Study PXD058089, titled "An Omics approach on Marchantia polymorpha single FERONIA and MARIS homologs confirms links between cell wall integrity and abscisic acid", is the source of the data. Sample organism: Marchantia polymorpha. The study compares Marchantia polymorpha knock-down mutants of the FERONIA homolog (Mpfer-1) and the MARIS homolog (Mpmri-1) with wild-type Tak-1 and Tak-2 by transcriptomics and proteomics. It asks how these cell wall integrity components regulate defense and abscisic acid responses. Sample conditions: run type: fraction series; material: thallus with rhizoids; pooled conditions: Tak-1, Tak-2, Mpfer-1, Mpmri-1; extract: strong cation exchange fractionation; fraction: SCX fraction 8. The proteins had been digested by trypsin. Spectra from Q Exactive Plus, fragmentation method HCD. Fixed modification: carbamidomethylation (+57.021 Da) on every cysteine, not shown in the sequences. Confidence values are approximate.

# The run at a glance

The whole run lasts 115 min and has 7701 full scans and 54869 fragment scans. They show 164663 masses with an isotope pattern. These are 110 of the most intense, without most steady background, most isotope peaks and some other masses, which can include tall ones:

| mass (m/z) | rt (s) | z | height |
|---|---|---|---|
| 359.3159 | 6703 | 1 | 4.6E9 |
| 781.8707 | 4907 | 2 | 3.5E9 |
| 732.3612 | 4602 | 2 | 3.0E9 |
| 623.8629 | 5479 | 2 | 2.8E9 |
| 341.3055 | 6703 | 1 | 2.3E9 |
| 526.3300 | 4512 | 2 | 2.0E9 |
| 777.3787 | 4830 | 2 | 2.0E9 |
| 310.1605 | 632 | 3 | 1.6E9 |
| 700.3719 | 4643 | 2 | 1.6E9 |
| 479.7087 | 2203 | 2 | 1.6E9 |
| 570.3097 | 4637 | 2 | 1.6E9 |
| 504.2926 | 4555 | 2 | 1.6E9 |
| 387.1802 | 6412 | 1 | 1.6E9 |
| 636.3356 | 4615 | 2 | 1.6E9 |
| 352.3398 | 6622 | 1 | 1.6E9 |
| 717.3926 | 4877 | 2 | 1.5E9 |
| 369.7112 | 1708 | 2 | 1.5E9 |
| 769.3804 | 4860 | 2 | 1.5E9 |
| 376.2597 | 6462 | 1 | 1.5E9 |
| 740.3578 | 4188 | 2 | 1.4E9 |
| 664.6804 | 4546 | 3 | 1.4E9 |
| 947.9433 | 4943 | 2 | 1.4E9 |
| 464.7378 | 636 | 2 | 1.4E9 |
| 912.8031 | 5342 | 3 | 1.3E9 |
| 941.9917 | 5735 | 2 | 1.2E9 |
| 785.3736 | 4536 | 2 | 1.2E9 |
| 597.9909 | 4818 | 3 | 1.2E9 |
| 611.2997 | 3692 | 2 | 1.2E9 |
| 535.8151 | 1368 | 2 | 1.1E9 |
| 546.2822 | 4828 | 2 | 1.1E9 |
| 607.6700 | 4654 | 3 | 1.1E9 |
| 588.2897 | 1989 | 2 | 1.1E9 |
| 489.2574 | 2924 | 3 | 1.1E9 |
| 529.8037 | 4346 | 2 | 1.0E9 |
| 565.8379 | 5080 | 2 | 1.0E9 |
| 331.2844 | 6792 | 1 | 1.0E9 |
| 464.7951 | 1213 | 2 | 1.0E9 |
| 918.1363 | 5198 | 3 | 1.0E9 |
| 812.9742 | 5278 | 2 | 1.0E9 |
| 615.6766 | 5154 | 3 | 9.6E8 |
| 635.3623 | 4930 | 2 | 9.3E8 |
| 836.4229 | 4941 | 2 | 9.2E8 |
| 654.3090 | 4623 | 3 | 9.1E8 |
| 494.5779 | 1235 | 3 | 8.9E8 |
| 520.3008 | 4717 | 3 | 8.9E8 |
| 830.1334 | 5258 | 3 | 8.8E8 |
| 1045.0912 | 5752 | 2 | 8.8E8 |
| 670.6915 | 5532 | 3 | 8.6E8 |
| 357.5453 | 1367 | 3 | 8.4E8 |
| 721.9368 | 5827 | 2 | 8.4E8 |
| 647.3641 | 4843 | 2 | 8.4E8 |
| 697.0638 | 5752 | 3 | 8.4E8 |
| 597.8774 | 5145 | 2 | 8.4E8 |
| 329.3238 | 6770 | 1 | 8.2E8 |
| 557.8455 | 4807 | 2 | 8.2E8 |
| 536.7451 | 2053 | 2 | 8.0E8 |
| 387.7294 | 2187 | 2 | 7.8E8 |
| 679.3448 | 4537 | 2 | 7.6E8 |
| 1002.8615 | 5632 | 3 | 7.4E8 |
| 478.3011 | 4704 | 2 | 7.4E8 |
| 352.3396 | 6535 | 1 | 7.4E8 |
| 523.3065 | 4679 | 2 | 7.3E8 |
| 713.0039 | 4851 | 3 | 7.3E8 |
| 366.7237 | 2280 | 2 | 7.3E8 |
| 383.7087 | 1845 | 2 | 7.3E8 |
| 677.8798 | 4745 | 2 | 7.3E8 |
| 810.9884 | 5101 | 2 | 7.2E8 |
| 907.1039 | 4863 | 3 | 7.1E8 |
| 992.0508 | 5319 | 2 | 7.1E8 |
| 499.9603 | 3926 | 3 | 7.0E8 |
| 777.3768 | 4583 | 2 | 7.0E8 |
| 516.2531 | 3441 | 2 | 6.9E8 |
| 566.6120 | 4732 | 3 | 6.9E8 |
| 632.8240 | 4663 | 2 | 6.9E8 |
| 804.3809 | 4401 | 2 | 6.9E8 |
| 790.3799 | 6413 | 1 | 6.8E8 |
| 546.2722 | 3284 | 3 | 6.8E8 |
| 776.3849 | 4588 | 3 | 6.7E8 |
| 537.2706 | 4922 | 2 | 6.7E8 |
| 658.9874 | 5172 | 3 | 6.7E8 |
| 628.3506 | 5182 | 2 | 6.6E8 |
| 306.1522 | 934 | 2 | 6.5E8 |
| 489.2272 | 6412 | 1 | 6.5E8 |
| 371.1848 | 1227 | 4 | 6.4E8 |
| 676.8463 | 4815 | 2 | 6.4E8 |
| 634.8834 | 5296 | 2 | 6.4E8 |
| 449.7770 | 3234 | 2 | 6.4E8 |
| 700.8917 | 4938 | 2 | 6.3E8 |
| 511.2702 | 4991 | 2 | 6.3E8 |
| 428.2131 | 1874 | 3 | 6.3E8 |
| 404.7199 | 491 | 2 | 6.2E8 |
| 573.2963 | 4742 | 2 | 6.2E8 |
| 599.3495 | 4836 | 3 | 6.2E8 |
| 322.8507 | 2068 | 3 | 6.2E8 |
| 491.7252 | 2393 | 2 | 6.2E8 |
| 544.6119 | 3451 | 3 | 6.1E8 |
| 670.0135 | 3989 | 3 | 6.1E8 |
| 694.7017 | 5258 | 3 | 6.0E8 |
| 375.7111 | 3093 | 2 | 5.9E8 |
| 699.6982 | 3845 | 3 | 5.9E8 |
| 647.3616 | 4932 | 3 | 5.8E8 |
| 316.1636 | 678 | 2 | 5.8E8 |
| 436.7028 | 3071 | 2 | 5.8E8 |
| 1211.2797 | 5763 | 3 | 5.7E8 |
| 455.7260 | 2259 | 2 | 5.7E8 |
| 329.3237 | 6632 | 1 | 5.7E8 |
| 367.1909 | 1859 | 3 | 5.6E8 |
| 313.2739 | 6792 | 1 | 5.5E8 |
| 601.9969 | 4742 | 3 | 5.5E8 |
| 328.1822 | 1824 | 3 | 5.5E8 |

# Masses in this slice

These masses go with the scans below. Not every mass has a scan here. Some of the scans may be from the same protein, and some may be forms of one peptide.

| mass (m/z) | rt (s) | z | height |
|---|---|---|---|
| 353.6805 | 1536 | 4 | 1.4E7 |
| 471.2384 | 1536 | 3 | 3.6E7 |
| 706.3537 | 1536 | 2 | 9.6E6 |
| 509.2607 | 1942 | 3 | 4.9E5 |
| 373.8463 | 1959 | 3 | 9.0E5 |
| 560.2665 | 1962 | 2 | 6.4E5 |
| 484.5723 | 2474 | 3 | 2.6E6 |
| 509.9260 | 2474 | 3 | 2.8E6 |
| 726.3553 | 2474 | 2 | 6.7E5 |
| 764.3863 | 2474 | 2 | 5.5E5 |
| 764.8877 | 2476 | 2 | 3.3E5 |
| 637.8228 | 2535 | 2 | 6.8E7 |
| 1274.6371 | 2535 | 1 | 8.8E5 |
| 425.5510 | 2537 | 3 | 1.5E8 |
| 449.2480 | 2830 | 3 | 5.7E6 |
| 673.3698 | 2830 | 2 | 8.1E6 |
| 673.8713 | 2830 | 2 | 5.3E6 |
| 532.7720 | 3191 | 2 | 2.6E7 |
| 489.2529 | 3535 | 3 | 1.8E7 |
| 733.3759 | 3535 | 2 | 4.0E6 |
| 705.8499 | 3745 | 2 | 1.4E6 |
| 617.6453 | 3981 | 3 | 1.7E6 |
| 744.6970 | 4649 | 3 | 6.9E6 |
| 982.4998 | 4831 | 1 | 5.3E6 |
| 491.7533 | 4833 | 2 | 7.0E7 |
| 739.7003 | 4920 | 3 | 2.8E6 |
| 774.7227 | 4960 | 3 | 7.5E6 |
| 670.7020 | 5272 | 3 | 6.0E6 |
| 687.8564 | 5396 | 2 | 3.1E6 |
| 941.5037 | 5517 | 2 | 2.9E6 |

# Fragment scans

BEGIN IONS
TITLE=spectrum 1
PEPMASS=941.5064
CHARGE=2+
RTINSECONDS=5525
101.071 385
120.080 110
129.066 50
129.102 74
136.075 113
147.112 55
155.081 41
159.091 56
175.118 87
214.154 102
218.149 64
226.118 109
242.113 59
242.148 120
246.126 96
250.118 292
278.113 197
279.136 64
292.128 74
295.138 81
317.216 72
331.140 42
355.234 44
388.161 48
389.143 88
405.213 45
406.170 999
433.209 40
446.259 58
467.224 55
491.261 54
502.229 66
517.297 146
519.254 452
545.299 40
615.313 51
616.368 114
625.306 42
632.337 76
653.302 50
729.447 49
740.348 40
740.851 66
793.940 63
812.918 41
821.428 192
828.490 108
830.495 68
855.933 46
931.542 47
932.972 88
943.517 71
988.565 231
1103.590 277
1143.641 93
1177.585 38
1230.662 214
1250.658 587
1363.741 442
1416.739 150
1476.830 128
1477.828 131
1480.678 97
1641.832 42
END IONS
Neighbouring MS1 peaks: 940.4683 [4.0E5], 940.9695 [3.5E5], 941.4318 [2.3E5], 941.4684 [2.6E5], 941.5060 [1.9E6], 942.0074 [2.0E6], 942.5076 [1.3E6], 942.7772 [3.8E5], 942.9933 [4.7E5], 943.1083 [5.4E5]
ID: NYQIIFDGTTIVAEVAK
Certainty: 0.99
Protein: Tubby C-terminal domain-containing protein (AXG93_3040s1160, A0A176VZR2)
Ions assigned: 147.112: y(1) +K | 218.149: y(2) +A | 317.216: y(3) +V | 446.259: y(4) +E | 517.297: y(5) +A | 616.368: y(6) +V | 729.447: y(7) +I | 830.495: y(8) +T | 931.542: y(9) +T | 988.565: y(10) +G | 1103.590: y(11) +D | 1250.658: y(12) +F | 1363.741: y(13) +I | 1476.830: y(14) +I | 278.113: b(2) +NY | 406.170: b(3) +Q | 519.254: b(4) +I | 632.337: b(5) +I | 129.102: y(1)-H2O | 793.940: y(15)-H2O++ | 388.161: b(3)-H2O | 389.143: b(3)-NH3 | 502.229: b(4)-NH3 | 615.313: b(5)-NH3 | 250.118: a(2) | 491.261: a(4) | 214.154: QI-CO internal | 242.148: QI internal | 292.128: YQ internal | 355.234: QII internal | 405.213: YQI internal | 433.209: IFDG internal | 101.071: immonium Q | 120.080: immonium F | 136.075: immonium Y | 1477.828: y(14) M+1

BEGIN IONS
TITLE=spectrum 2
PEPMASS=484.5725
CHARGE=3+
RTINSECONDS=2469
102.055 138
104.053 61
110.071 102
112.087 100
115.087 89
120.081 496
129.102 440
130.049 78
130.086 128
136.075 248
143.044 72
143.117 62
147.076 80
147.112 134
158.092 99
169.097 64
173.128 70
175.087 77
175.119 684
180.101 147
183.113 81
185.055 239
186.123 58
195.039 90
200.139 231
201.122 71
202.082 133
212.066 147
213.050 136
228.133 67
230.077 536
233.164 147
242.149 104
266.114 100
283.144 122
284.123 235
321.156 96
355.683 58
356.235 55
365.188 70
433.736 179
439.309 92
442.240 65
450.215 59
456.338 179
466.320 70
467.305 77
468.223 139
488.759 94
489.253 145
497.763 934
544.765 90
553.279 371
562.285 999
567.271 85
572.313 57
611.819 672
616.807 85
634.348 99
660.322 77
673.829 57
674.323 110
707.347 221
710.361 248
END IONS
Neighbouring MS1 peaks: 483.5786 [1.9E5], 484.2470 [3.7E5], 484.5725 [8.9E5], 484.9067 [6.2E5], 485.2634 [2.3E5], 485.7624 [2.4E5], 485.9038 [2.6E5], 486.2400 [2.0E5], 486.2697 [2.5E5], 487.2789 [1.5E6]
ID: DNVEQRPQFYR
Certainty: 0.99
Protein: PWI domain-containing protein (AXG93_4776s1050, A0A176VTI4)
Ions assigned: 175.119: y(1) +R | 710.361: y(5) | 355.683: y(5)++ | 433.736: y(6)++ +R | 497.763: y(7)++ +Q | 562.285: y(8)++ +E | 611.819: y(9)++ +V | 230.077: b(2) +DN | 158.092: y(1)-NH3 | 321.156: y(2)-NH3 | 468.223: y(3)-NH3 | 489.253: y(7)-NH3++ | 553.279: y(8)-H2O++ | 660.322: y(10)-NH3++ | 212.066: b(2)-H2O | 213.050: b(2)-NH3 | 202.082: a(2) | 102.055: immonium E | 112.087: immonium R-NH3 | 120.081: immonium F | 136.075: immonium Y

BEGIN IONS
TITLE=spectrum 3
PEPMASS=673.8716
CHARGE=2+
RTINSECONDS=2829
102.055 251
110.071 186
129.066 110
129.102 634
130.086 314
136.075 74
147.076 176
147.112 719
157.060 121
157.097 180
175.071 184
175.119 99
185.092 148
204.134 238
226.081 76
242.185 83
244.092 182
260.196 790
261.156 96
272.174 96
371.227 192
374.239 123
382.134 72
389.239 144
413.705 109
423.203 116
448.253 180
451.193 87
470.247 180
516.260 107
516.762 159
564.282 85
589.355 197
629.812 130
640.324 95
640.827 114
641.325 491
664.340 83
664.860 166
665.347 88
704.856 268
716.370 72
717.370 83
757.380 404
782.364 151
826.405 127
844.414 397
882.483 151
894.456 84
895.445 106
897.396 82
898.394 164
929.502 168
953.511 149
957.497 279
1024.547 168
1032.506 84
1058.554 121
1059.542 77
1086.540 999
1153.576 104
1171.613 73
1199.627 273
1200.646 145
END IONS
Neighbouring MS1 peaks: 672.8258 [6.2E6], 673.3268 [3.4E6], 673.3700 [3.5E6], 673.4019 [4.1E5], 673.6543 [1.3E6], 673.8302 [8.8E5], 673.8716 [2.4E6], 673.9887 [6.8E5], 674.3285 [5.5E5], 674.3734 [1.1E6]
ID: RIAAETDSIELK selected as M+1
Certainty: 0.90
Protein: ribose-phosphate diphosphokinase (Mp_6g01710, A0AAF6BMI0)
Ions assigned: 147.112: y(1) +K | 260.196: y(2) +L | 389.239: y(3) +E | 589.355: y(5) +SI | 757.380: b(7) | 844.414: b(8) +S | 957.497: b(9) +I | 1086.540: b(10) +E | 1199.627: b(11) +L | 129.102: y(1)-H2O | 130.086: y(1)-NH3 | 242.185: y(2)-H2O | 371.227: y(3)-H2O | 1171.613: y(11)-H2O | 826.405: b(8)-H2O | 413.705: b(8)-H2O++ | 470.247: b(9)-H2O++ | 929.502: a(9) | 664.860: prec-NH3++ | 102.055: immonium E

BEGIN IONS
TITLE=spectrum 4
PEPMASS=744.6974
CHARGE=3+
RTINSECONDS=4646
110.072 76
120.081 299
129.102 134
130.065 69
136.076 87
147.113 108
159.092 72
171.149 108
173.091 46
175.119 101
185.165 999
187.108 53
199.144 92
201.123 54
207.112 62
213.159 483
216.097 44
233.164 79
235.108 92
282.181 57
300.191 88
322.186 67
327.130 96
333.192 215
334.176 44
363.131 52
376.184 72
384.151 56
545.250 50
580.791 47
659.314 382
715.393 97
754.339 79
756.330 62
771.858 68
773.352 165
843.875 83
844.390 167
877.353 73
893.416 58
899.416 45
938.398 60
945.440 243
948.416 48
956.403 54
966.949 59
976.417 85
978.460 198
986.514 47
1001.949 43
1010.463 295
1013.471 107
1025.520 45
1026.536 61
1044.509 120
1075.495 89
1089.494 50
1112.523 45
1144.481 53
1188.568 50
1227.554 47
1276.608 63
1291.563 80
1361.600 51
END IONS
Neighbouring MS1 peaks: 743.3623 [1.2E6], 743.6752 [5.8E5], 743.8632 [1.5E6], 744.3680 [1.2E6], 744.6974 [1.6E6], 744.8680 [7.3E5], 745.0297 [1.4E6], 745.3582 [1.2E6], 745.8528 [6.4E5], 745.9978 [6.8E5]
ID: IVSFVGSHM(ox)DVVTANPNDWK
Certainty: 0.99
Protein: Acetylornithine deacetylase (AXG93_3017s1080, A0A176WGG1)
Ions assigned: 147.113: y(1) +K | 333.192: y(2) +W | 659.314: y(5) +PND | 773.352: y(6) +N | 844.390: y(7) +A | 945.440: y(8) +T | 1044.509: y(9) +V | 771.858: y(13)++ | 843.875: y(15)++ +GS | 893.416: y(16)++ +V | 966.949: y(17)++ +F | 1010.463: y(18)++ +S | 213.159: b(2) +IV | 300.191: b(3) +S | 1089.494: b(10) | 545.250: b(10)++ | 1188.568: b(11) +V | 129.102: y(1)-H2O | 216.097: y(3)-NH3++ | 756.330: y(6)-NH3 | 978.460: y(18)-CH4SO++ | 1001.949: y(18)-NH3++ | 282.181: b(3)-H2O | 185.165: a(2) | 171.149: VV-CO internal | 173.091: TA internal | 187.108: VS internal | 199.144: VV internal | 201.123: VT internal | 207.112: SF-CO internal | 235.108: SF internal | 327.130: PND internal | 334.176: VSF internal | 110.072: immonium H | 120.081: immonium F | 159.092: immonium W

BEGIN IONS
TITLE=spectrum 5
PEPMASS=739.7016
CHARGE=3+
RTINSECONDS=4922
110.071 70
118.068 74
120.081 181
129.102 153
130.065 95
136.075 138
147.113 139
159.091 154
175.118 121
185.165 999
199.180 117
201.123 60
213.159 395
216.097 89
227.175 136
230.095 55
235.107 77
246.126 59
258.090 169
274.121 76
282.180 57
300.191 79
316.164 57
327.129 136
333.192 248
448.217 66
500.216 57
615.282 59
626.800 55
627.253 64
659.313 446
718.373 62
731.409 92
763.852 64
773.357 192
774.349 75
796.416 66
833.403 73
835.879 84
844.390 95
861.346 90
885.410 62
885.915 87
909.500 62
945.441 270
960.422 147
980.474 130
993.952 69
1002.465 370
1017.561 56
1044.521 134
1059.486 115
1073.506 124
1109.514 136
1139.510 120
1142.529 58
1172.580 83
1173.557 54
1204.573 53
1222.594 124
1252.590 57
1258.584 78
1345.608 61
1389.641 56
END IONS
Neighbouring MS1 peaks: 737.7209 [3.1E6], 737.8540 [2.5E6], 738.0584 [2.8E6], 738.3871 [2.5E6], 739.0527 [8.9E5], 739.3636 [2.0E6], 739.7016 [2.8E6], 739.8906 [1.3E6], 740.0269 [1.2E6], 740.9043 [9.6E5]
ID: IVSFVGSHMDVVTANPNDWK selected as M+1
Certainty: 0.99
Protein: Acetylornithine deacetylase (AXG93_3017s1080, A0A176WGG1)
Ions assigned: 147.113: y(1) +K | 333.192: y(2) +W | 448.217: y(3) +D | 659.313: y(5) +PN | 773.357: y(6) +N | 844.390: y(7) +A | 945.441: y(8) +T | 1044.521: y(9) +V | 1389.641: y(12) +MDV | 763.852: y(13)++ +H | 835.879: y(15)++ +GS | 885.410: y(16)++ +V | 1002.465: y(18)++ +SF | 213.159: b(2) +IV | 300.191: b(3) +S | 1073.506: b(10) | 1172.580: b(11) +V | 129.102: y(1)-H2O | 316.164: y(2)-NH3 | 216.097: y(3)-NH3++ | 993.952: y(18)-NH3++ | 282.180: b(3)-H2O | 185.165: a(2) | 201.123: VT internal | 235.107: SF internal | 327.129: PND internal | 110.071: immonium H | 120.081: immonium F | 159.091: immonium W | 885.915: y(16)++ M+1

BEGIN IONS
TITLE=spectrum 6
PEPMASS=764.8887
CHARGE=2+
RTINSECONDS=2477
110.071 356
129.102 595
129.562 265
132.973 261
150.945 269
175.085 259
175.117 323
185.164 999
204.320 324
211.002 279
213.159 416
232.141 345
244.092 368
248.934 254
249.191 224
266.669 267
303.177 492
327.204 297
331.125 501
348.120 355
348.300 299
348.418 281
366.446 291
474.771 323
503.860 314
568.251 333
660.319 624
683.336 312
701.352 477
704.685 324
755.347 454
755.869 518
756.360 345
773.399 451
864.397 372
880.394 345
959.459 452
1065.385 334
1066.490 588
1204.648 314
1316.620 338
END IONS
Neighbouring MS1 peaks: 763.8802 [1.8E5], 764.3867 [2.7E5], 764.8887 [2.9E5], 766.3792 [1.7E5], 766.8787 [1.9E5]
ID: IVNNGAADLGYHAGR selected as M+1
Certainty: 0.98
Protein: Ubiquitin carboxyl-terminal hydrolase (AXG93_2543s1090, A0A176VKX3)
Ions assigned: 175.117: y(1) +R | 232.141: y(2) +G | 303.177: y(3) +A | 660.319: y(6) +GYH | 773.399: y(7) +L | 959.459: y(9) +AD | 213.159: b(2) +IV | 327.204: b(3) +N | 185.164: a(2) | 755.869: prec-NH3++ | 110.071: immonium H

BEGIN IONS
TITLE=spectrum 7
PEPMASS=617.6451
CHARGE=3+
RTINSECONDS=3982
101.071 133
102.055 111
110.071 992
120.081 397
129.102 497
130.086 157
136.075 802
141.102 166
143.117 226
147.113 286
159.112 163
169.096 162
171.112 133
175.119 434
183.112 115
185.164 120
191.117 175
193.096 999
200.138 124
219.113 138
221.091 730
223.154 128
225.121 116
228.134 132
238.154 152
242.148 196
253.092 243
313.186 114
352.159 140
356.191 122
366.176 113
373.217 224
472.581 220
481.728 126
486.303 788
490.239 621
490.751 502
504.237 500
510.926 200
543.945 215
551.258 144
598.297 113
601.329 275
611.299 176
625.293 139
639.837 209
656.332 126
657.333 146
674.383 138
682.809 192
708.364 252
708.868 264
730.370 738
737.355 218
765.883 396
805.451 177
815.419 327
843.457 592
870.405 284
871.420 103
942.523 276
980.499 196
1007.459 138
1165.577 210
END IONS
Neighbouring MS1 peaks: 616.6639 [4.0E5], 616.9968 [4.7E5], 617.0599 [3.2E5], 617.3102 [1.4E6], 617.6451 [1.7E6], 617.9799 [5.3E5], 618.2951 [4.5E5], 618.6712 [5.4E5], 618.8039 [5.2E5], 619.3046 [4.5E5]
ID: GYVDHINAHIEDLPTR selected as M+1
Certainty: 0.99
Protein: Acetylornithine deacetylase (AXG93_3017s1080, A0A176WGG1)
Ions assigned: 175.119: y(1) +R | 373.217: y(3) +PT | 486.303: y(4) +L | 601.329: y(5) +D | 730.370: y(6) +E | 843.457: y(7) +I | 980.499: y(8) +H | 490.751: y(8)++ | 1165.577: y(10) +NA | 639.837: y(11)++ +I | 708.364: y(12)++ +H | 765.883: y(13)++ +D | 510.926: y(13)+++ | 815.419: y(14)++ +V | 543.945: y(14)+++ | 598.297: y(15)+++ +Y | 221.091: b(2) +GY | 870.405: b(8) | 1007.459: b(9) +H | 504.237: b(9)++ | 625.293: b(11)++ +IE | 682.809: b(12)++ +D | 356.191: y(3)-NH3 | 193.096: a(2) | 611.299: prec-H2O+++ | 200.138: IN-CO internal | 228.134: IN internal | 253.092: DH internal | 352.159: VDH internal | 366.176: DHI internal | 102.055: immonium E | 110.071: immonium H | 136.075: immonium Y | 708.868: y(12)++ M+1

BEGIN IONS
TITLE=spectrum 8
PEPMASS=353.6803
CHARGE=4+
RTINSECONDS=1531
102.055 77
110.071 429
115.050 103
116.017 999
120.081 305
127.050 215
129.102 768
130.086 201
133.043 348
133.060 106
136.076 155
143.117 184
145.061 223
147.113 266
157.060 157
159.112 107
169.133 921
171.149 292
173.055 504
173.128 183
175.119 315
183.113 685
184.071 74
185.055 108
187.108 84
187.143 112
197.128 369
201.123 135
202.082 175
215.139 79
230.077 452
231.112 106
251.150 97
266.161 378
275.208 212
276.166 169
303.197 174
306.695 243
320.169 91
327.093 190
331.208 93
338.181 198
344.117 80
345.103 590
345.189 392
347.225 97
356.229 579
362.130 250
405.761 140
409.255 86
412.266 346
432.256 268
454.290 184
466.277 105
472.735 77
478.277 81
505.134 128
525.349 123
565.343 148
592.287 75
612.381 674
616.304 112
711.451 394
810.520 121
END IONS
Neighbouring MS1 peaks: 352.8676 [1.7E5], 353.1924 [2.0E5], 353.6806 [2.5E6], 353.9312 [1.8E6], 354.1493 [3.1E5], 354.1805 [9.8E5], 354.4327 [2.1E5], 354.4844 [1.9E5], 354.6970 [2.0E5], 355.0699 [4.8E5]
ID: DGGDCPVVSIHKK
Certainty: 0.99
Protein: Tubby C-terminal domain-containing protein (AXG93_3040s1160, A0A176VZR2)
Ions assigned: 147.113: y(1) +K | 275.208: y(2) +K | 412.266: y(3) +H | 525.349: y(4) +I | 612.381: y(5) +S | 306.695: y(5)++ | 711.451: y(6) +V | 356.229: y(6)++ | 810.520: y(7) +V | 405.761: y(7)++ | 454.290: y(8)++ +P | 303.197: y(8)+++ | 173.055: b(2) +DG | 230.077: b(3) +G | 345.103: b(4) +D | 505.134: b(5) +C | 129.102: y(1)-H2O | 130.086: y(1)-NH3 | 347.225: y(6)-H2O++ | 327.093: b(4)-H2O | 145.061: a(2) | 202.082: a(3) | 320.169: SIH-H2O internal | 338.181: SIH internal | 466.277: SIHK internal | 110.071: immonium H | 133.043: immonium C(cam)

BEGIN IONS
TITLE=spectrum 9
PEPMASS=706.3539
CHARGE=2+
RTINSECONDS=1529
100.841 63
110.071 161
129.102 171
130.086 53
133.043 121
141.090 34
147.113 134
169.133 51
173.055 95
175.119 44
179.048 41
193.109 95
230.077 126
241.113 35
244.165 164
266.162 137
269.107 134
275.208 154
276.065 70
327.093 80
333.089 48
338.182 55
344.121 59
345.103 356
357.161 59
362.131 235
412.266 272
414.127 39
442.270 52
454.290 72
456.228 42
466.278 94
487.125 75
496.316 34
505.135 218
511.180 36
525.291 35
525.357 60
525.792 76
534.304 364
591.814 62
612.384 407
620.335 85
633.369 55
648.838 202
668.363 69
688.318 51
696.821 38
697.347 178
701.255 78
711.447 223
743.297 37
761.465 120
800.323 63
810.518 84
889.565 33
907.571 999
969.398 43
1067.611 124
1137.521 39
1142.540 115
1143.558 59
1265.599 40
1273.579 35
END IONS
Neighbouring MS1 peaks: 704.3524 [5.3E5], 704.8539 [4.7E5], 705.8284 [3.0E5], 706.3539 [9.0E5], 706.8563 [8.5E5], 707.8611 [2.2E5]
Same neutral mass as scan 8, at another charge and at about the same time. The peaks in common include scan 8's b(5), y(1), y(2), y(3), y(5), y(6), y(7) and y(8)++.
ID: DGGDCPVVSIHKK
Certainty: 0.99
Protein: Tubby C-terminal domain-containing protein (AXG93_3040s1160, A0A176VZR2)
Ions assigned: 147.113: y(1) +K | 275.208: y(2) +K | 412.266: y(3) +H | 612.384: y(5) +SI | 711.447: y(6) +V | 810.518: y(7) +V | 907.571: y(8) +P | 454.290: y(8)++ | 1067.611: y(9) +C | 534.304: y(9)++ | 591.814: y(10)++ +D | 620.335: y(11)++ +G | 648.838: y(12)++ +G | 173.055: b(2) +DG | 230.077: b(3) +G | 345.103: b(4) +D | 505.135: b(5) +C | 701.255: b(7) +PV | 800.323: b(8) +V | 1265.599: b(12) | 129.102: y(1)-H2O | 130.086: y(1)-NH3 | 889.565: y(8)-H2O | 525.792: y(9)-NH3++ | 327.093: b(4)-H2O | 487.125: b(5)-H2O | 697.347: prec-H2O++ | 266.162: HK internal | 276.065: DC internal | 333.089: GDC internal | 338.182: SIH internal | 357.161: CPV internal | 456.228: CPVV internal | 466.278: SIHK internal | 496.316: PVVSI internal | 633.369: PVVSIH internal | 110.071: immonium H | 133.043: immonium C(cam)

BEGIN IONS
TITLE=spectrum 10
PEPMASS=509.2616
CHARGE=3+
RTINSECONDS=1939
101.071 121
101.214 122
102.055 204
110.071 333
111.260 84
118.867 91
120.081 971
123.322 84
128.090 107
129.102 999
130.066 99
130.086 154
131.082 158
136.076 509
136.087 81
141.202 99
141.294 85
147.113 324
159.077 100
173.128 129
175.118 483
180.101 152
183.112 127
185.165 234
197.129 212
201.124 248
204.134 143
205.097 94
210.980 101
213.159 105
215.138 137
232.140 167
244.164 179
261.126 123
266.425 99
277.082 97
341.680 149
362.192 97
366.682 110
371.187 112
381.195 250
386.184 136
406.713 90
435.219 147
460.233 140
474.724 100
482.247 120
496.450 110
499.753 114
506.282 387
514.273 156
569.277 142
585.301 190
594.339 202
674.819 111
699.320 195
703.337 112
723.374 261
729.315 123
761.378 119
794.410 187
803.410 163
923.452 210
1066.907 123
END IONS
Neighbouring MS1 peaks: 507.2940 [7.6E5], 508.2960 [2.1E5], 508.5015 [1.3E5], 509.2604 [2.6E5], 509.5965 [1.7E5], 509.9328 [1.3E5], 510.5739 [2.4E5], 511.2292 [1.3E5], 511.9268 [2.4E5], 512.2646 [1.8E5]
ID: KDLVM(ox)EAEYQKR
Certainty: 0.90
Protein: Red chlorophyll catabolite reductase (AXG93_1200s1580, A0A176WM19)
Ions assigned: 175.118: y(1) +R | 594.339: y(4) +YQK | 723.374: y(5) +E | 362.192: y(5)++ | 794.410: y(6) +A | 923.452: y(7) +E | 366.682: b(6)++ | 585.301: b(5)-H2O | 101.071: immonium Q | 102.055: immonium E | 136.076: immonium Y

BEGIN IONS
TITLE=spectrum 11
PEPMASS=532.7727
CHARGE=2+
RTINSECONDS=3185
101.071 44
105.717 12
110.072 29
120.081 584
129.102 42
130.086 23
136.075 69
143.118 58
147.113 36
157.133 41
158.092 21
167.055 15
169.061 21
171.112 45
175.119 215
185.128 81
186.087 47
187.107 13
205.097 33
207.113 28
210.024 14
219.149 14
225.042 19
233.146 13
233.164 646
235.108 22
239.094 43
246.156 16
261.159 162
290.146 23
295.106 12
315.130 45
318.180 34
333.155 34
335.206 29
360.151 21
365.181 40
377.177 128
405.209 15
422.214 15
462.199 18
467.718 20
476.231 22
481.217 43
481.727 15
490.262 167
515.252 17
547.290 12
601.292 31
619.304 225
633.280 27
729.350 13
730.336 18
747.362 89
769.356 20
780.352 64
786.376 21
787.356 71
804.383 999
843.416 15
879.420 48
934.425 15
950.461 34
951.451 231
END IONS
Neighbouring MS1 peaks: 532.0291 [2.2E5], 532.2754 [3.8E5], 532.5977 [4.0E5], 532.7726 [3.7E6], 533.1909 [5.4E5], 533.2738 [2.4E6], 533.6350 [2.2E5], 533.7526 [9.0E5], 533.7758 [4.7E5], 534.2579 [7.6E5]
ID: LFGQEISDR
Certainty: 0.99
Protein: Red chlorophyll catabolite reductase (AXG93_1200s1580, A0A176WM19)
Ions assigned: 175.119: y(1) +R | 290.146: y(2) +D | 377.177: y(3) +S | 490.262: y(4) +I | 619.304: y(5) +E | 747.362: y(6) +Q | 804.383: y(7) +G | 951.451: y(8) +F | 476.231: y(8)++ | 261.159: b(2) +LF | 318.180: b(3) +G | 158.092: y(1)-NH3 | 360.151: y(3)-NH3 | 601.292: y(5)-H2O | 729.350: y(6)-H2O | 730.336: y(6)-NH3 | 365.181: y(6)-H2O++ | 786.376: y(7)-H2O | 787.356: y(7)-NH3 | 934.425: y(8)-NH3 | 467.718: y(8)-NH3++ | 233.164: a(2) | 186.087: GQ internal | 205.097: FG internal | 315.130: GQE internal | 333.155: FGQ internal | 462.199: FGQE internal | 101.071: immonium Q | 120.081: immonium F

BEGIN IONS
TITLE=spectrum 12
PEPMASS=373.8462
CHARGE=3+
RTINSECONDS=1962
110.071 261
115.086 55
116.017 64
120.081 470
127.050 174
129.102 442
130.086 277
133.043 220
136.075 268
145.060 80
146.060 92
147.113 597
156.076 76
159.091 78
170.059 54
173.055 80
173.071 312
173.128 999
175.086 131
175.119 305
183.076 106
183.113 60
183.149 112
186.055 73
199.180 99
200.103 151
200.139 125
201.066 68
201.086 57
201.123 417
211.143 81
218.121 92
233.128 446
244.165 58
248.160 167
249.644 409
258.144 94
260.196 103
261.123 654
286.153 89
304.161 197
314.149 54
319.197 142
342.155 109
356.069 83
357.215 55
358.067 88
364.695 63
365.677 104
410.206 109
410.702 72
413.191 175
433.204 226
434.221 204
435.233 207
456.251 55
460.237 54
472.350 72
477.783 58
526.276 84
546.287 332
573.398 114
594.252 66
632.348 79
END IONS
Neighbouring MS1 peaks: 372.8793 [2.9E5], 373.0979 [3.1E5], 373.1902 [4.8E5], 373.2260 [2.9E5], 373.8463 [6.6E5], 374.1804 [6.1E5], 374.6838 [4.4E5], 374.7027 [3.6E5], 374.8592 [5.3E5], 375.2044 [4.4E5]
ID: GFHALCDATK
Certainty: 0.99
Protein: Acetylornithine deacetylase (AXG93_3017s1080, A0A176WGG1)
Ions assigned: 147.113: y(1) +K | 248.160: y(2) +T | 319.197: y(3) +A | 434.221: y(4) +D | 594.252: y(5) +C | 342.155: b(3) +GFH | 413.191: b(4) +A | 526.276: b(5) +L | 129.102: y(1)-H2O | 130.086: y(1)-NH3 | 110.071: immonium H | 120.081: immonium F | 133.043: immonium C(cam)

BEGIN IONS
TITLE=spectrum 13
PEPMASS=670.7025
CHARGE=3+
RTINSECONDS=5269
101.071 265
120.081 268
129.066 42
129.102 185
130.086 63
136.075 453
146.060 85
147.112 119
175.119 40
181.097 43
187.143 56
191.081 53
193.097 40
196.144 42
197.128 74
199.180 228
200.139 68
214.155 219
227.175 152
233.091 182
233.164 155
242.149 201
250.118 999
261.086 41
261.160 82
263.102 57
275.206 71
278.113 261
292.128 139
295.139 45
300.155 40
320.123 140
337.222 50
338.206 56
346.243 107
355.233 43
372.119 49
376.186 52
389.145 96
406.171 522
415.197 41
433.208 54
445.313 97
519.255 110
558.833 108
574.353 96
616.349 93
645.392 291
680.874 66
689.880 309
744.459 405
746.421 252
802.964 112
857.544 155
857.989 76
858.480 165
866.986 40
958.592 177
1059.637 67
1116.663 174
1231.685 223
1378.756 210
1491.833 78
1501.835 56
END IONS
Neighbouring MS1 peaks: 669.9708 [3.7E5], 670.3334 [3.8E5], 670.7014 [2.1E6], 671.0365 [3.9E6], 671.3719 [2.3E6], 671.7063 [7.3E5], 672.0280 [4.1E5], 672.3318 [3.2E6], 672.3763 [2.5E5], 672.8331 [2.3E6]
Relative to scan 1, this peptide measures about 128.09 Da heavier. The peaks in common include that scan's b(2), b(3), b(4) and y(1). Moved by the same mass: scan 1's y(2) to 346.243 (y(3) here), y(3) to 445.313 (y(4) here), y(4) to 574.353 (y(5) here), y(5) to 645.392 (y(6) here), y(6) to 744.459 (y(7) here).
ID: NYQIIFDGTTIVAEVAKK
Certainty: 0.99
Protein: Tubby C-terminal domain-containing protein (AXG93_3040s1160, A0A176VZR2)
Ions assigned: 147.112: y(1) +K | 275.206: y(2) +K | 346.243: y(3) +A | 445.313: y(4) +V | 574.353: y(5) +E | 645.392: y(6) +A | 744.459: y(7) +V | 857.544: y(8) +I | 958.592: y(9) +T | 1059.637: y(10) +T | 1116.663: y(11) +G | 558.833: y(11)++ | 1231.685: y(12) +D | 616.349: y(12)++ | 1378.756: y(13) +F | 689.880: y(13)++ | 1491.833: y(14) +I | 746.421: y(14)++ | 802.964: y(15)++ +I | 866.986: y(16)++ +Q | 278.113: b(2) +NY | 406.171: b(3) +Q | 519.255: b(4) +I | 129.102: y(1)-H2O | 130.086: y(1)-NH3 | 680.874: y(13)-H2O++ | 857.989: y(16)-H2O++ | 858.480: y(16)-NH3++ | 261.086: b(2)-NH3 | 389.145: b(3)-NH3 | 250.118: a(2) | 199.180: II-CO internal | 200.139: AK internal | 214.155: QI-CO internal | 227.175: II internal | 233.164: IF-CO internal | 242.149: QI internal | 261.160: IF internal | 263.102: FD internal | 292.128: YQ internal | 300.155: VAE internal | 320.123: FDG internal | 355.233: QII internal | 376.186: IFD internal | 433.208: IFDG internal | 101.071: immonium Q | 120.081: immonium F | 136.075: immonium Y

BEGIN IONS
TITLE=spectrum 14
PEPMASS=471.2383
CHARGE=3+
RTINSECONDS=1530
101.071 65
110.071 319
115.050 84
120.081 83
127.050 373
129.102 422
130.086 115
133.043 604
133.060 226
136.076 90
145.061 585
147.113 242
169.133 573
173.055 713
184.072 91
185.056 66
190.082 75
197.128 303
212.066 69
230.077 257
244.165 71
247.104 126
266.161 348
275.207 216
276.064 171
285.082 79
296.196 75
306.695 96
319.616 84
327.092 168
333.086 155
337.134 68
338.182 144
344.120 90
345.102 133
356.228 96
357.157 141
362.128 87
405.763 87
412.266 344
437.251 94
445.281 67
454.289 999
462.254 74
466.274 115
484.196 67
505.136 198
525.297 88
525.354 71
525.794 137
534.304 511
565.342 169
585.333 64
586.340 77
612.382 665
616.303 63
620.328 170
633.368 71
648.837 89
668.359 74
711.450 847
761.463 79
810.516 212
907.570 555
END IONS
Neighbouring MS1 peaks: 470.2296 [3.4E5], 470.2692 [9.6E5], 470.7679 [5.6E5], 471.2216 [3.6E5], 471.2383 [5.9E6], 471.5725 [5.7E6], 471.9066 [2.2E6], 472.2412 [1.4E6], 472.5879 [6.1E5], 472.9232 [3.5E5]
The same neutral mass as scan 9, at another charge and at about the same time. Shared peaks include scan 9's y(5), y(6), y(7), y(8), y(8)++, y(9)++, y(11)++ and y(12)++.
ID: DGGDCPVVSIHKK
Certainty: 0.99
Protein: Tubby C-terminal domain-containing protein (AXG93_3040s1160, A0A176VZR2)
Ions assigned: 147.113: y(1) +K | 275.207: y(2) +K | 412.266: y(3) +H | 525.354: y(4) +I | 612.382: y(5) +S | 306.695: y(5)++ | 711.450: y(6) +V | 356.228: y(6)++ | 810.516: y(7) +V | 405.763: y(7)++ | 907.570: y(8) +P | 454.289: y(8)++ | 534.304: y(9)++ +C | 620.328: y(11)++ +GD | 648.837: y(12)++ +G | 173.055: b(2) +DG | 230.077: b(3) +G | 345.102: b(4) +D | 505.136: b(5) +C | 129.102: y(1)-H2O | 130.086: y(1)-NH3 | 445.281: y(8)-H2O++ | 525.297: y(9)-H2O++ | 525.794: y(9)-NH3++ | 212.066: b(3)-H2O | 327.092: b(4)-H2O | 145.061: a(2) | 115.050: GG internal | 169.133: PV-CO internal | 197.128: PV internal | 266.161: HK internal | 276.064: DC internal | 296.196: PVV internal | 333.086: GDC internal | 338.182: SIH internal | 357.157: CPV internal | 437.251: VSIH internal | 466.274: SIHK internal | 633.368: PVVSIH internal | 110.071: immonium H | 133.043: immonium C(cam)

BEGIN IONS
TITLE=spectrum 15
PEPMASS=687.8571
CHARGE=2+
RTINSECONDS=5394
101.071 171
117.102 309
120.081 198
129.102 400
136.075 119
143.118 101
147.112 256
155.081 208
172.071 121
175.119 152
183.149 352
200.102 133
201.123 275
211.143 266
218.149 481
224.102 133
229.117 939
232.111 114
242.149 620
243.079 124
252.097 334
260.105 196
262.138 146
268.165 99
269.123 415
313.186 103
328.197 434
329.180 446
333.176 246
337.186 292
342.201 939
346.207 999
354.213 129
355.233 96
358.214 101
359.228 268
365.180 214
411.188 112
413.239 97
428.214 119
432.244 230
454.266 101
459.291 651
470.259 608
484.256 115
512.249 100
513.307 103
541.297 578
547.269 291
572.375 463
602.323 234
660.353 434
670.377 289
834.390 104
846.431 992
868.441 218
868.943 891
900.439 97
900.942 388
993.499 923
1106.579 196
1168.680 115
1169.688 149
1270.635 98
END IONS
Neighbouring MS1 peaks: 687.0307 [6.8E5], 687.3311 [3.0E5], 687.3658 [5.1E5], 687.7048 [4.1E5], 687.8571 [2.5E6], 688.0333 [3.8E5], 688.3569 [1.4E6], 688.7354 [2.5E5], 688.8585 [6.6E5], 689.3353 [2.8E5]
ID: NGPLFWIDVADK
Certainty: 0.99
Protein: Acetylornithine deacetylase (AXG93_3017s1080, A0A176WGG1)
Ions assigned: 147.112: y(1) +K | 262.138: y(2) +D | 333.176: y(3) +A | 432.244: y(4) +V | 547.269: y(5) +D | 660.353: y(6) +I | 846.431: y(7) +W | 993.499: y(8) +F | 1106.579: y(9) +L | 602.323: y(10)++ +P | 172.071: b(2) +NG | 269.123: b(3) +P | 129.102: y(1)-H2O | 252.097: b(3)-NH3 | 365.180: b(4)-NH3 | 512.249: b(5)-NH3 | 268.165: GPL internal | 358.214: PLF internal | 120.081: immonium F

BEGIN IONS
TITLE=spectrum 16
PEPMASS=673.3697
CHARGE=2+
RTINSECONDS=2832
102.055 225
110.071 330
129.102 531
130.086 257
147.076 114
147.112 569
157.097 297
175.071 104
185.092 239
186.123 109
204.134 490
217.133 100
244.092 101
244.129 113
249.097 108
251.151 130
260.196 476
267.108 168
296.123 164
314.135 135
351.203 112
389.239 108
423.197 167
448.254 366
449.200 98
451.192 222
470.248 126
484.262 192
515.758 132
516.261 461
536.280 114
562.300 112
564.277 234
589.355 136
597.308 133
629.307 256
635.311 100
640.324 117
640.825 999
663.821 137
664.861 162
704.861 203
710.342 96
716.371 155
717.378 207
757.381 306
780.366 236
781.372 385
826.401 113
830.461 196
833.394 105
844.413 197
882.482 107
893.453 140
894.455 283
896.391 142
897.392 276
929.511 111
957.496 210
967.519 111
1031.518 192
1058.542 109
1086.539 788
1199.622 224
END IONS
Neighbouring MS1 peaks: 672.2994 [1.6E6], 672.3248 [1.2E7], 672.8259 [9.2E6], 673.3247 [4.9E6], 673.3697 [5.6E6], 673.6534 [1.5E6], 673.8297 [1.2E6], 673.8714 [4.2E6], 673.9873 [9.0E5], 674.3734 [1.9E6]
ID: RIAAETDSIELK
Certainty: 0.90
Protein: ribose-phosphate diphosphokinase (Mp_6g01710, A0AAF6BMI0)
Ions assigned: 147.112: y(1) +K | 260.196: y(2) +L | 389.239: y(3) +E | 589.355: y(5) +SI | 757.381: b(7) | 844.413: b(8) +S | 957.496: b(9) +I | 1086.539: b(10) +E | 1199.622: b(11) +L | 129.102: y(1)-H2O | 130.086: y(1)-NH3 | 1058.542: y(10)-H2O | 826.401: b(8)-H2O | 470.248: b(9)-H2O++ | 664.861: prec-NH3++ | 102.055: immonium E
Probable co-eluting peptide: SPEHLAM(ox)NPFGK/2 at m/z 672.33, with 185.092: b(2) | 204.134: y(2) | 314.135: b(3) | 351.203: y(3) | 448.254: y(4) | 451.192: b(4) | 562.300: y(5) | 564.277: b(5) | 635.311: b(6) | 780.366: y(7) | 893.453: y(8) | 896.391: b(8)

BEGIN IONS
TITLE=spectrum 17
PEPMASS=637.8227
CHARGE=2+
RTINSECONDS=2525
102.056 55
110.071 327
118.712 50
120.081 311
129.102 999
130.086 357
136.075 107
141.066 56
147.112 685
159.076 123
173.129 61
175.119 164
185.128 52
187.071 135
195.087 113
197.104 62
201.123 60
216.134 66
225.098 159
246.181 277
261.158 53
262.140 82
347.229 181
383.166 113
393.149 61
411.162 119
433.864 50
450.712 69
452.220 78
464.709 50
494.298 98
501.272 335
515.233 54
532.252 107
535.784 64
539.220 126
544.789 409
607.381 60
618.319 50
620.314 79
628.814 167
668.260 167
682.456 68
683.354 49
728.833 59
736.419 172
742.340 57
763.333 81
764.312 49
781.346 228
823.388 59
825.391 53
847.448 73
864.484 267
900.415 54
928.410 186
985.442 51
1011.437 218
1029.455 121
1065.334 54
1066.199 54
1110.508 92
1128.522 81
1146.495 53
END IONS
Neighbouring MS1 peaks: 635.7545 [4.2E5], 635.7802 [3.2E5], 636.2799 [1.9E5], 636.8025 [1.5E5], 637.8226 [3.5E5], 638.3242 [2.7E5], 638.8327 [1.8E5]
ID: GESHQELFTVK
Certainty: 0.99
Protein: Tubby C-terminal domain-containing protein (AXG93_3040s1160, A0A176VZR2)
Ions assigned: 147.112: y(1) +K | 246.181: y(2) +V | 347.229: y(3) +T | 494.298: y(4) +F | 607.381: y(5) +L | 736.419: y(6) +E | 864.484: y(7) +Q | 501.272: y(8)++ +H | 544.789: y(9)++ +S | 187.071: b(2) +GE | 411.162: b(4) +SH | 539.220: b(5) +Q | 668.260: b(6) +E | 781.346: b(7) +L | 928.410: b(8) +F | 464.709: b(8)++ | 1029.455: b(9) +T | 515.233: b(9)++ | 1128.522: b(10) +V | 129.102: y(1)-H2O | 130.086: y(1)-NH3 | 847.448: y(7)-NH3 | 535.784: y(9)-H2O++ | 393.149: b(4)-H2O | 763.333: b(7)-H2O | 764.312: b(7)-NH3 | 1011.437: b(9)-H2O | 1110.508: b(10)-H2O | 159.076: a(2) | 383.166: a(4) | 900.415: a(8) | 628.814: prec-H2O++ | 173.129: TV-CO internal | 197.104: SH-CO internal | 201.123: TV internal | 225.098: SH internal | 261.158: LF internal | 102.056: immonium E | 110.071: immonium H | 120.081: immonium F

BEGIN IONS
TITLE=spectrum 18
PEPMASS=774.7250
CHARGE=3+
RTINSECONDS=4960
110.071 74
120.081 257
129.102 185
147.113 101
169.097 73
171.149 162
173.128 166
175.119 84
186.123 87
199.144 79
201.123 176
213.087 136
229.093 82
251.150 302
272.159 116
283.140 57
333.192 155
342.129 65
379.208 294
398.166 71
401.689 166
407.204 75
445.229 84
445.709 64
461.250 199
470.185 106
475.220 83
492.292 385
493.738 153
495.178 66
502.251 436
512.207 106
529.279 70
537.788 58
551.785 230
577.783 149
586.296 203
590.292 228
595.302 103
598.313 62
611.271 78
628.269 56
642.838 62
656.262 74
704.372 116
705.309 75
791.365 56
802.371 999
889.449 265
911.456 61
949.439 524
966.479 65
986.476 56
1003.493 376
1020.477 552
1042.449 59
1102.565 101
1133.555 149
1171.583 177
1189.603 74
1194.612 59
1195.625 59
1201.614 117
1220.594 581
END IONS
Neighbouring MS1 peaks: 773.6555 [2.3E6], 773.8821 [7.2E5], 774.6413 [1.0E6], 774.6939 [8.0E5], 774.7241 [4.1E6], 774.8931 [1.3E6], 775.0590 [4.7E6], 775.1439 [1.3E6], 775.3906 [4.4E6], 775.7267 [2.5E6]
ID: LHQLPDANNVSIAFPDEGAWK
Certainty: 0.99
Protein: ribose-phosphate diphosphokinase (Mp_6g01710, A0AAF6BMI0)
Ions assigned: 147.113: y(1) +K | 333.192: y(2) +W | 461.250: y(4) +GA | 590.292: y(5) +E | 802.371: y(7) +PD | 401.689: y(7)++ | 949.439: y(8) +F | 475.220: y(8)++ | 1020.477: y(9) +A | 1133.555: y(10) +I | 1220.594: y(11) +S | 251.150: b(2) +LH | 379.208: b(3) +Q | 492.292: b(4) +L | 704.372: b(6) +PD | 889.449: b(8) +AN | 445.229: b(8)++ | 1003.493: b(9) +N | 502.251: b(9)++ | 1102.565: b(10) +V | 551.785: b(10)++ | 1189.603: b(11) +S | 595.302: b(11)++ | 129.102: y(1)-H2O | 986.476: b(9)-NH3 | 493.738: b(9)-NH3++ | 1171.583: b(11)-H2O | 586.296: b(11)-H2O++ | 642.838: b(12)-H2O++ | 173.128: SI-CO internal | 201.123: SI internal | 213.087: PD internal | 229.093: NN internal | 272.159: SIA internal | 342.129: PDE internal | 398.166: PDAN internal | 470.185: PDEGA internal | 512.207: PDANN internal | 656.262: PDEGAW internal | 110.071: immonium H | 120.081: immonium F

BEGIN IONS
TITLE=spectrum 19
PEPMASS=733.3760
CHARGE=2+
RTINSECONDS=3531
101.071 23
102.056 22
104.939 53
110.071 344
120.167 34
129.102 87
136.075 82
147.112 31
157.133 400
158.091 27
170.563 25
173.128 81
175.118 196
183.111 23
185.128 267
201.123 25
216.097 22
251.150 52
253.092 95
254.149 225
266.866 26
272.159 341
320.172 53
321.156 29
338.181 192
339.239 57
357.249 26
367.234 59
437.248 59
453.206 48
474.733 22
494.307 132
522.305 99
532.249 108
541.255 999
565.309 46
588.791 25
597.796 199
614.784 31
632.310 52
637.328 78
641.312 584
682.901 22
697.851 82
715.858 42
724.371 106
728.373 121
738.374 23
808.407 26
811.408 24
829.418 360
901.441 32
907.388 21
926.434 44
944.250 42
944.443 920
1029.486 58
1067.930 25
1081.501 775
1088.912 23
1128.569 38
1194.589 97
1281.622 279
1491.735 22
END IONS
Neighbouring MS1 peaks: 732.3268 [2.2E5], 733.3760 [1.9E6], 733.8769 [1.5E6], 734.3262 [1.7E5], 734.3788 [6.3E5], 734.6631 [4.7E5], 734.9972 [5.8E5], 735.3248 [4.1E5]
ID: AISLHDTYQVYR
Certainty: 0.99
Protein: Tubby C-terminal domain-containing protein (AXG93_3040s1160, A0A176VZR2)
Ions assigned: 175.118: y(1) +R | 338.181: y(2) +Y | 437.248: y(3) +V | 565.309: y(4) +Q | 728.373: y(5) +Y | 829.418: y(6) +T | 944.443: y(7) +D | 1081.501: y(8) +H | 541.255: y(8)++ | 1194.589: y(9) +L | 597.796: y(9)++ | 1281.622: y(10) +S | 641.312: y(10)++ | 697.851: y(11)++ +I | 185.128: b(2) +AI | 272.159: b(3) +S | 522.305: b(5) +LH | 637.328: b(6) +D | 738.374: b(7) +T | 901.441: b(8) +Y | 1029.486: b(9) +Q | 1128.569: b(10) +V | 158.091: y(1)-NH3 | 320.172: y(2)-H2O | 321.156: y(2)-NH3 | 811.408: y(6)-H2O | 926.434: y(7)-H2O | 532.249: y(8)-H2O++ | 588.791: y(9)-H2O++ | 632.310: y(10)-H2O++ | 254.149: b(3)-H2O | 367.234: b(4)-H2O | 157.133: a(2) | 494.307: a(5) | 724.371: prec-H2O++ | 173.128: IS-CO internal | 183.111: IS-H2O internal | 201.123: IS internal | 251.150: LH internal | 253.092: HD internal | 453.206: SLHD internal | 101.071: immonium Q | 110.071: immonium H | 136.075: immonium Y

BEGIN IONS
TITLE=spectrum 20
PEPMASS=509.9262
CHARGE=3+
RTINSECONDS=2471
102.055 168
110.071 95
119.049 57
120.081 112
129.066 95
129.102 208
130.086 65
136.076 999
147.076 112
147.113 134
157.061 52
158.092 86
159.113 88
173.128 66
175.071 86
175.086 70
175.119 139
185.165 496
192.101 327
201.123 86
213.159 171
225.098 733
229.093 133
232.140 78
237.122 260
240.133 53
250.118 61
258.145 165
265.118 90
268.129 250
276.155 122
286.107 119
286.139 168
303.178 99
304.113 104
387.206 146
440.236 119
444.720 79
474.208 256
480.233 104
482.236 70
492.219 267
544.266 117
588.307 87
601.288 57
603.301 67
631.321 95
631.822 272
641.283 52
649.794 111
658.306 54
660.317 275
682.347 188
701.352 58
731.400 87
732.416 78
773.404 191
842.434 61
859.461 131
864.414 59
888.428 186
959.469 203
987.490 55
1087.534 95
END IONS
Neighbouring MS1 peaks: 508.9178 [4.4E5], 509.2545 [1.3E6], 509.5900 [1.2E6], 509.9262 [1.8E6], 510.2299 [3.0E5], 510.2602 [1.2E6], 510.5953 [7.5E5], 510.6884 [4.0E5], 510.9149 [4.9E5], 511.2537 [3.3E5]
ID: IVNNGAADLGYHAGR
Certainty: 0.99
Protein: Ubiquitin carboxyl-terminal hydrolase (AXG93_2543s1090, A0A176VKX3)
Ions assigned: 175.119: y(1) +R | 232.140: y(2) +G | 303.178: y(3) +A | 440.236: y(4) +H | 603.301: y(5) +Y | 660.317: y(6) +G | 773.404: y(7) +L | 387.206: y(7)++ | 888.428: y(8) +D | 444.720: y(8)++ | 959.469: y(9) +A | 480.233: y(9)++ | 1087.534: y(11) +GA | 544.266: y(11)++ | 601.288: y(12)++ +N | 658.306: y(13)++ +N | 213.159: b(2) +IV | 158.092: y(1)-NH3 | 649.794: y(13)-NH3++ | 185.165: a(2) | 129.066: GA internal | 229.093: NN internal | 286.139: DLG internal | 110.071: immonium H | 136.076: immonium Y

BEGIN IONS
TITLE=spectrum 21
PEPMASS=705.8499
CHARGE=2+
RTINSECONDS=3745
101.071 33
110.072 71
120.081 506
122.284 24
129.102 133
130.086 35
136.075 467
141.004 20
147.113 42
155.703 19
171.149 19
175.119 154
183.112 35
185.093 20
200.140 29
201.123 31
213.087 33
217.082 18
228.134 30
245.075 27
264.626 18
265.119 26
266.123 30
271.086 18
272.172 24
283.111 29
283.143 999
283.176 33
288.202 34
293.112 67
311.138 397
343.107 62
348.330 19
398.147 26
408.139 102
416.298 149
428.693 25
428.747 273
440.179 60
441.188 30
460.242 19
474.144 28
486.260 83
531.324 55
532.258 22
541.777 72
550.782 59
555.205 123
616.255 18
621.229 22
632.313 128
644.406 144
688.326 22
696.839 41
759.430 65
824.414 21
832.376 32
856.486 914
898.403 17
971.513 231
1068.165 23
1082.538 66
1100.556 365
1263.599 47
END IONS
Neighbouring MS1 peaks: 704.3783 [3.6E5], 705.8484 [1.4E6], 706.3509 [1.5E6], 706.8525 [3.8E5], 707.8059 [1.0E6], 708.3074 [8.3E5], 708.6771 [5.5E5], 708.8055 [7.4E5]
ID: FYEDPDLDKIR
Certainty: 0.99
Protein: Red chlorophyll catabolite reductase (AXG93_1200s1580, A0A176WM19)
Ions assigned: 175.119: y(1) +R | 288.202: y(2) +I | 416.298: y(3) +K | 531.324: y(4) +D | 644.406: y(5) +L | 759.430: y(6) +D | 856.486: y(7) +P | 428.747: y(7)++ | 971.513: y(8) +D | 486.260: y(8)++ | 1100.556: y(9) +E | 550.782: y(9)++ | 632.313: y(10)++ +Y | 311.138: b(2) +FY | 440.179: b(3) +E | 555.205: b(4) +D | 1082.538: y(9)-H2O | 541.777: y(9)-H2O++ | 283.143: a(2) | 696.839: prec-H2O++ | 185.093: DP-CO internal | 213.087: DP internal | 217.082: ED-CO internal | 245.075: ED internal | 265.119: YE-CO internal | 293.112: YE internal | 408.139: YED internal | 120.081: immonium F | 136.075: immonium Y

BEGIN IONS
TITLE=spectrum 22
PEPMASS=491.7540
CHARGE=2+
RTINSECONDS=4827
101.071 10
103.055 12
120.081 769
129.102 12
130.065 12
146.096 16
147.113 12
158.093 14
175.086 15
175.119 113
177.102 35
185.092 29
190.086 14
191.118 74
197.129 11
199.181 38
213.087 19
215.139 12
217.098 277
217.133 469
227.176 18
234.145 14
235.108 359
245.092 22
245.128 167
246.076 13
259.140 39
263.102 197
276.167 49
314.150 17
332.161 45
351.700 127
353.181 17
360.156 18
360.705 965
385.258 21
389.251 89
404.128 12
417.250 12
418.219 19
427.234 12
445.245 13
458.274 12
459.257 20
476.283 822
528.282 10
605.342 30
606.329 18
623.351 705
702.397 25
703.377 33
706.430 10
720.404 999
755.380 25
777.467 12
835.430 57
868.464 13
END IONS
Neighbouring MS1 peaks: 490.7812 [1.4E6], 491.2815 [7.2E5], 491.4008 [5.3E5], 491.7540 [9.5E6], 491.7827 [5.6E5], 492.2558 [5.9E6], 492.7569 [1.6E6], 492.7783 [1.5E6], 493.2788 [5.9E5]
ID: FDPFSLTR
Certainty: 0.99
Protein: Acetylornithine deacetylase (AXG93_3017s1080, A0A176WGG1)
Ions assigned: 175.119: y(1) +R | 276.167: y(2) +T | 389.251: y(3) +L | 476.283: y(4) +S | 623.351: y(5) +F | 720.404: y(6) +P | 360.705: y(6)++ | 835.430: y(7) +D | 418.219: y(7)++ | 263.102: b(2) +FD | 360.156: b(3) +P | 158.093: y(1)-NH3 | 259.140: y(2)-NH3 | 458.274: y(4)-H2O | 459.257: y(4)-NH3 | 605.342: y(5)-H2O | 606.329: y(5)-NH3 | 702.397: y(6)-H2O | 703.377: y(6)-NH3 | 351.700: y(6)-H2O++ | 245.092: b(2)-H2O | 235.108: a(2) | 332.161: a(3) | 185.092: DP-CO internal | 197.129: LT-H2O internal | 213.087: DP internal | 215.139: LT internal | 217.133: PF-CO internal | 245.128: PF internal | 445.245: PFSL internal | 120.081: immonium F

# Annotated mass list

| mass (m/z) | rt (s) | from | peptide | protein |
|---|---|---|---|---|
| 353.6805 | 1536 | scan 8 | DGGDCPVVSIHKK | Tubby C-terminal domain-containing protein (A0A176VZR2) |
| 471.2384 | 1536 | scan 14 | DGGDCPVVSIHKK | Tubby C-terminal domain-containing protein (A0A176VZR2) |
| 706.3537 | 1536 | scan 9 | DGGDCPVVSIHKK | Tubby C-terminal domain-containing protein (A0A176VZR2) |
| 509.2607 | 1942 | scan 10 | KDLVM(ox)EAEYQKR | Red chlorophyll catabolite reductase (A0A176WM19) |
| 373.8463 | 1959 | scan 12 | GFHALCDATK | Acetylornithine deacetylase (A0A176WGG1) |
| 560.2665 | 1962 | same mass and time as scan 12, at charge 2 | GFHALCDATK | Acetylornithine deacetylase (A0A176WGG1) |
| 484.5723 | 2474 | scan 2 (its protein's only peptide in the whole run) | DNVEQRPQFYR | PWI domain-containing protein (A0A176VTI4) (rests on one peptide) |
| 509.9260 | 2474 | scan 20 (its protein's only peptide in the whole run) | IVNNGAADLGYHAGR | Ubiquitin carboxyl-terminal hydrolase (A0A176VKX3) (rests on one peptide) |
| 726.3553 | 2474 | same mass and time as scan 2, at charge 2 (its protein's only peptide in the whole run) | DNVEQRPQFYR | PWI domain-containing protein (A0A176VTI4) (rests on one peptide) |
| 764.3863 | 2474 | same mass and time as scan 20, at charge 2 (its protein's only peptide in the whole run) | IVNNGAADLGYHAGR | Ubiquitin carboxyl-terminal hydrolase (A0A176VKX3) (rests on one peptide) |
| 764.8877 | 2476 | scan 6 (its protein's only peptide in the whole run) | IVNNGAADLGYHAGR selected as M+1 | Ubiquitin carboxyl-terminal hydrolase (A0A176VKX3) (rests on one peptide) |
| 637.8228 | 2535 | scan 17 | GESHQELFTVK | Tubby C-terminal domain-containing protein (A0A176VZR2) |
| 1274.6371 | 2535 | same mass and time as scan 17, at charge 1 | GESHQELFTVK | Tubby C-terminal domain-containing protein (A0A176VZR2) |
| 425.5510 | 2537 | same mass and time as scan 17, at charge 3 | GESHQELFTVK | Tubby C-terminal domain-containing protein (A0A176VZR2) |
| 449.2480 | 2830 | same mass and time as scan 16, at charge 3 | RIAAETDSIELK | ribose-phosphate diphosphokinase (A0AAF6BMI0) |
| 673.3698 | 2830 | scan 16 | RIAAETDSIELK | ribose-phosphate diphosphokinase (A0AAF6BMI0) |
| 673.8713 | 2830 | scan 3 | RIAAETDSIELK selected as M+1 | ribose-phosphate diphosphokinase (A0AAF6BMI0) |
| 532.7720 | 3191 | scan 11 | LFGQEISDR | Red chlorophyll catabolite reductase (A0A176WM19) |
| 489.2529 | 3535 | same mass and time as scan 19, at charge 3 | AISLHDTYQVYR | Tubby C-terminal domain-containing protein (A0A176VZR2) |
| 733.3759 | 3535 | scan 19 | AISLHDTYQVYR | Tubby C-terminal domain-containing protein (A0A176VZR2) |
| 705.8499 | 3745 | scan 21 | FYEDPDLDKIR | Red chlorophyll catabolite reductase (A0A176WM19) |
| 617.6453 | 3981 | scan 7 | GYVDHINAHIEDLPTR selected as M+1 | Acetylornithine deacetylase (A0A176WGG1) |
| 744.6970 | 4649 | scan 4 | IVSFVGSHM(ox)DVVTANPNDWK | Acetylornithine deacetylase (A0A176WGG1) |
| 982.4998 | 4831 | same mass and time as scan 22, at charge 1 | FDPFSLTR | Acetylornithine deacetylase (A0A176WGG1) |
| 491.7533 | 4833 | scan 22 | FDPFSLTR | Acetylornithine deacetylase (A0A176WGG1) |
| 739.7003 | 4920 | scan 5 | IVSFVGSHMDVVTANPNDWK selected as M+1 | Acetylornithine deacetylase (A0A176WGG1) |
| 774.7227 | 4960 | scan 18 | LHQLPDANNVSIAFPDEGAWK | ribose-phosphate diphosphokinase (A0AAF6BMI0) |
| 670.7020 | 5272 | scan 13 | NYQIIFDGTTIVAEVAKK | Tubby C-terminal domain-containing protein (A0A176VZR2) |
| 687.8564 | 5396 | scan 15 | NGPLFWIDVADK | Acetylornithine deacetylase (A0A176WGG1) |
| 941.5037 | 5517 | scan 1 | NYQIIFDGTTIVAEVAK | Tubby C-terminal domain-containing protein (A0A176VZR2) |

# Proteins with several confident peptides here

- Scans 1, 8, 9, 13, 14, 17 and 19: 5 peptides of Tubby C-terminal domain-containing protein (AXG93_3040s1160, A0A176VZR2). These scans cover residues 61-96 and 130-147 of its 203 residues.
- Scans 3, 16 and 18: 2 peptides of ribose-phosphate diphosphokinase (Mp_6g01710, A0AAF6BMI0). These scans cover residues 152-163 and 297-317 of its 446 residues.
- Scans 4, 5, 7, 12, 15 and 22: 5 peptides of Acetylornithine deacetylase (AXG93_3017s1080, A0A176WGG1). These scans cover residues 87-114, 184-195, 305-320 and 357-366 of its 433 residues.
- Scans 10, 11 and 21: 3 peptides of Red chlorophyll catabolite reductase (AXG93_1200s1580, A0A176WM19). These scans cover residues 255-277 and 379-387 of its 400 residues.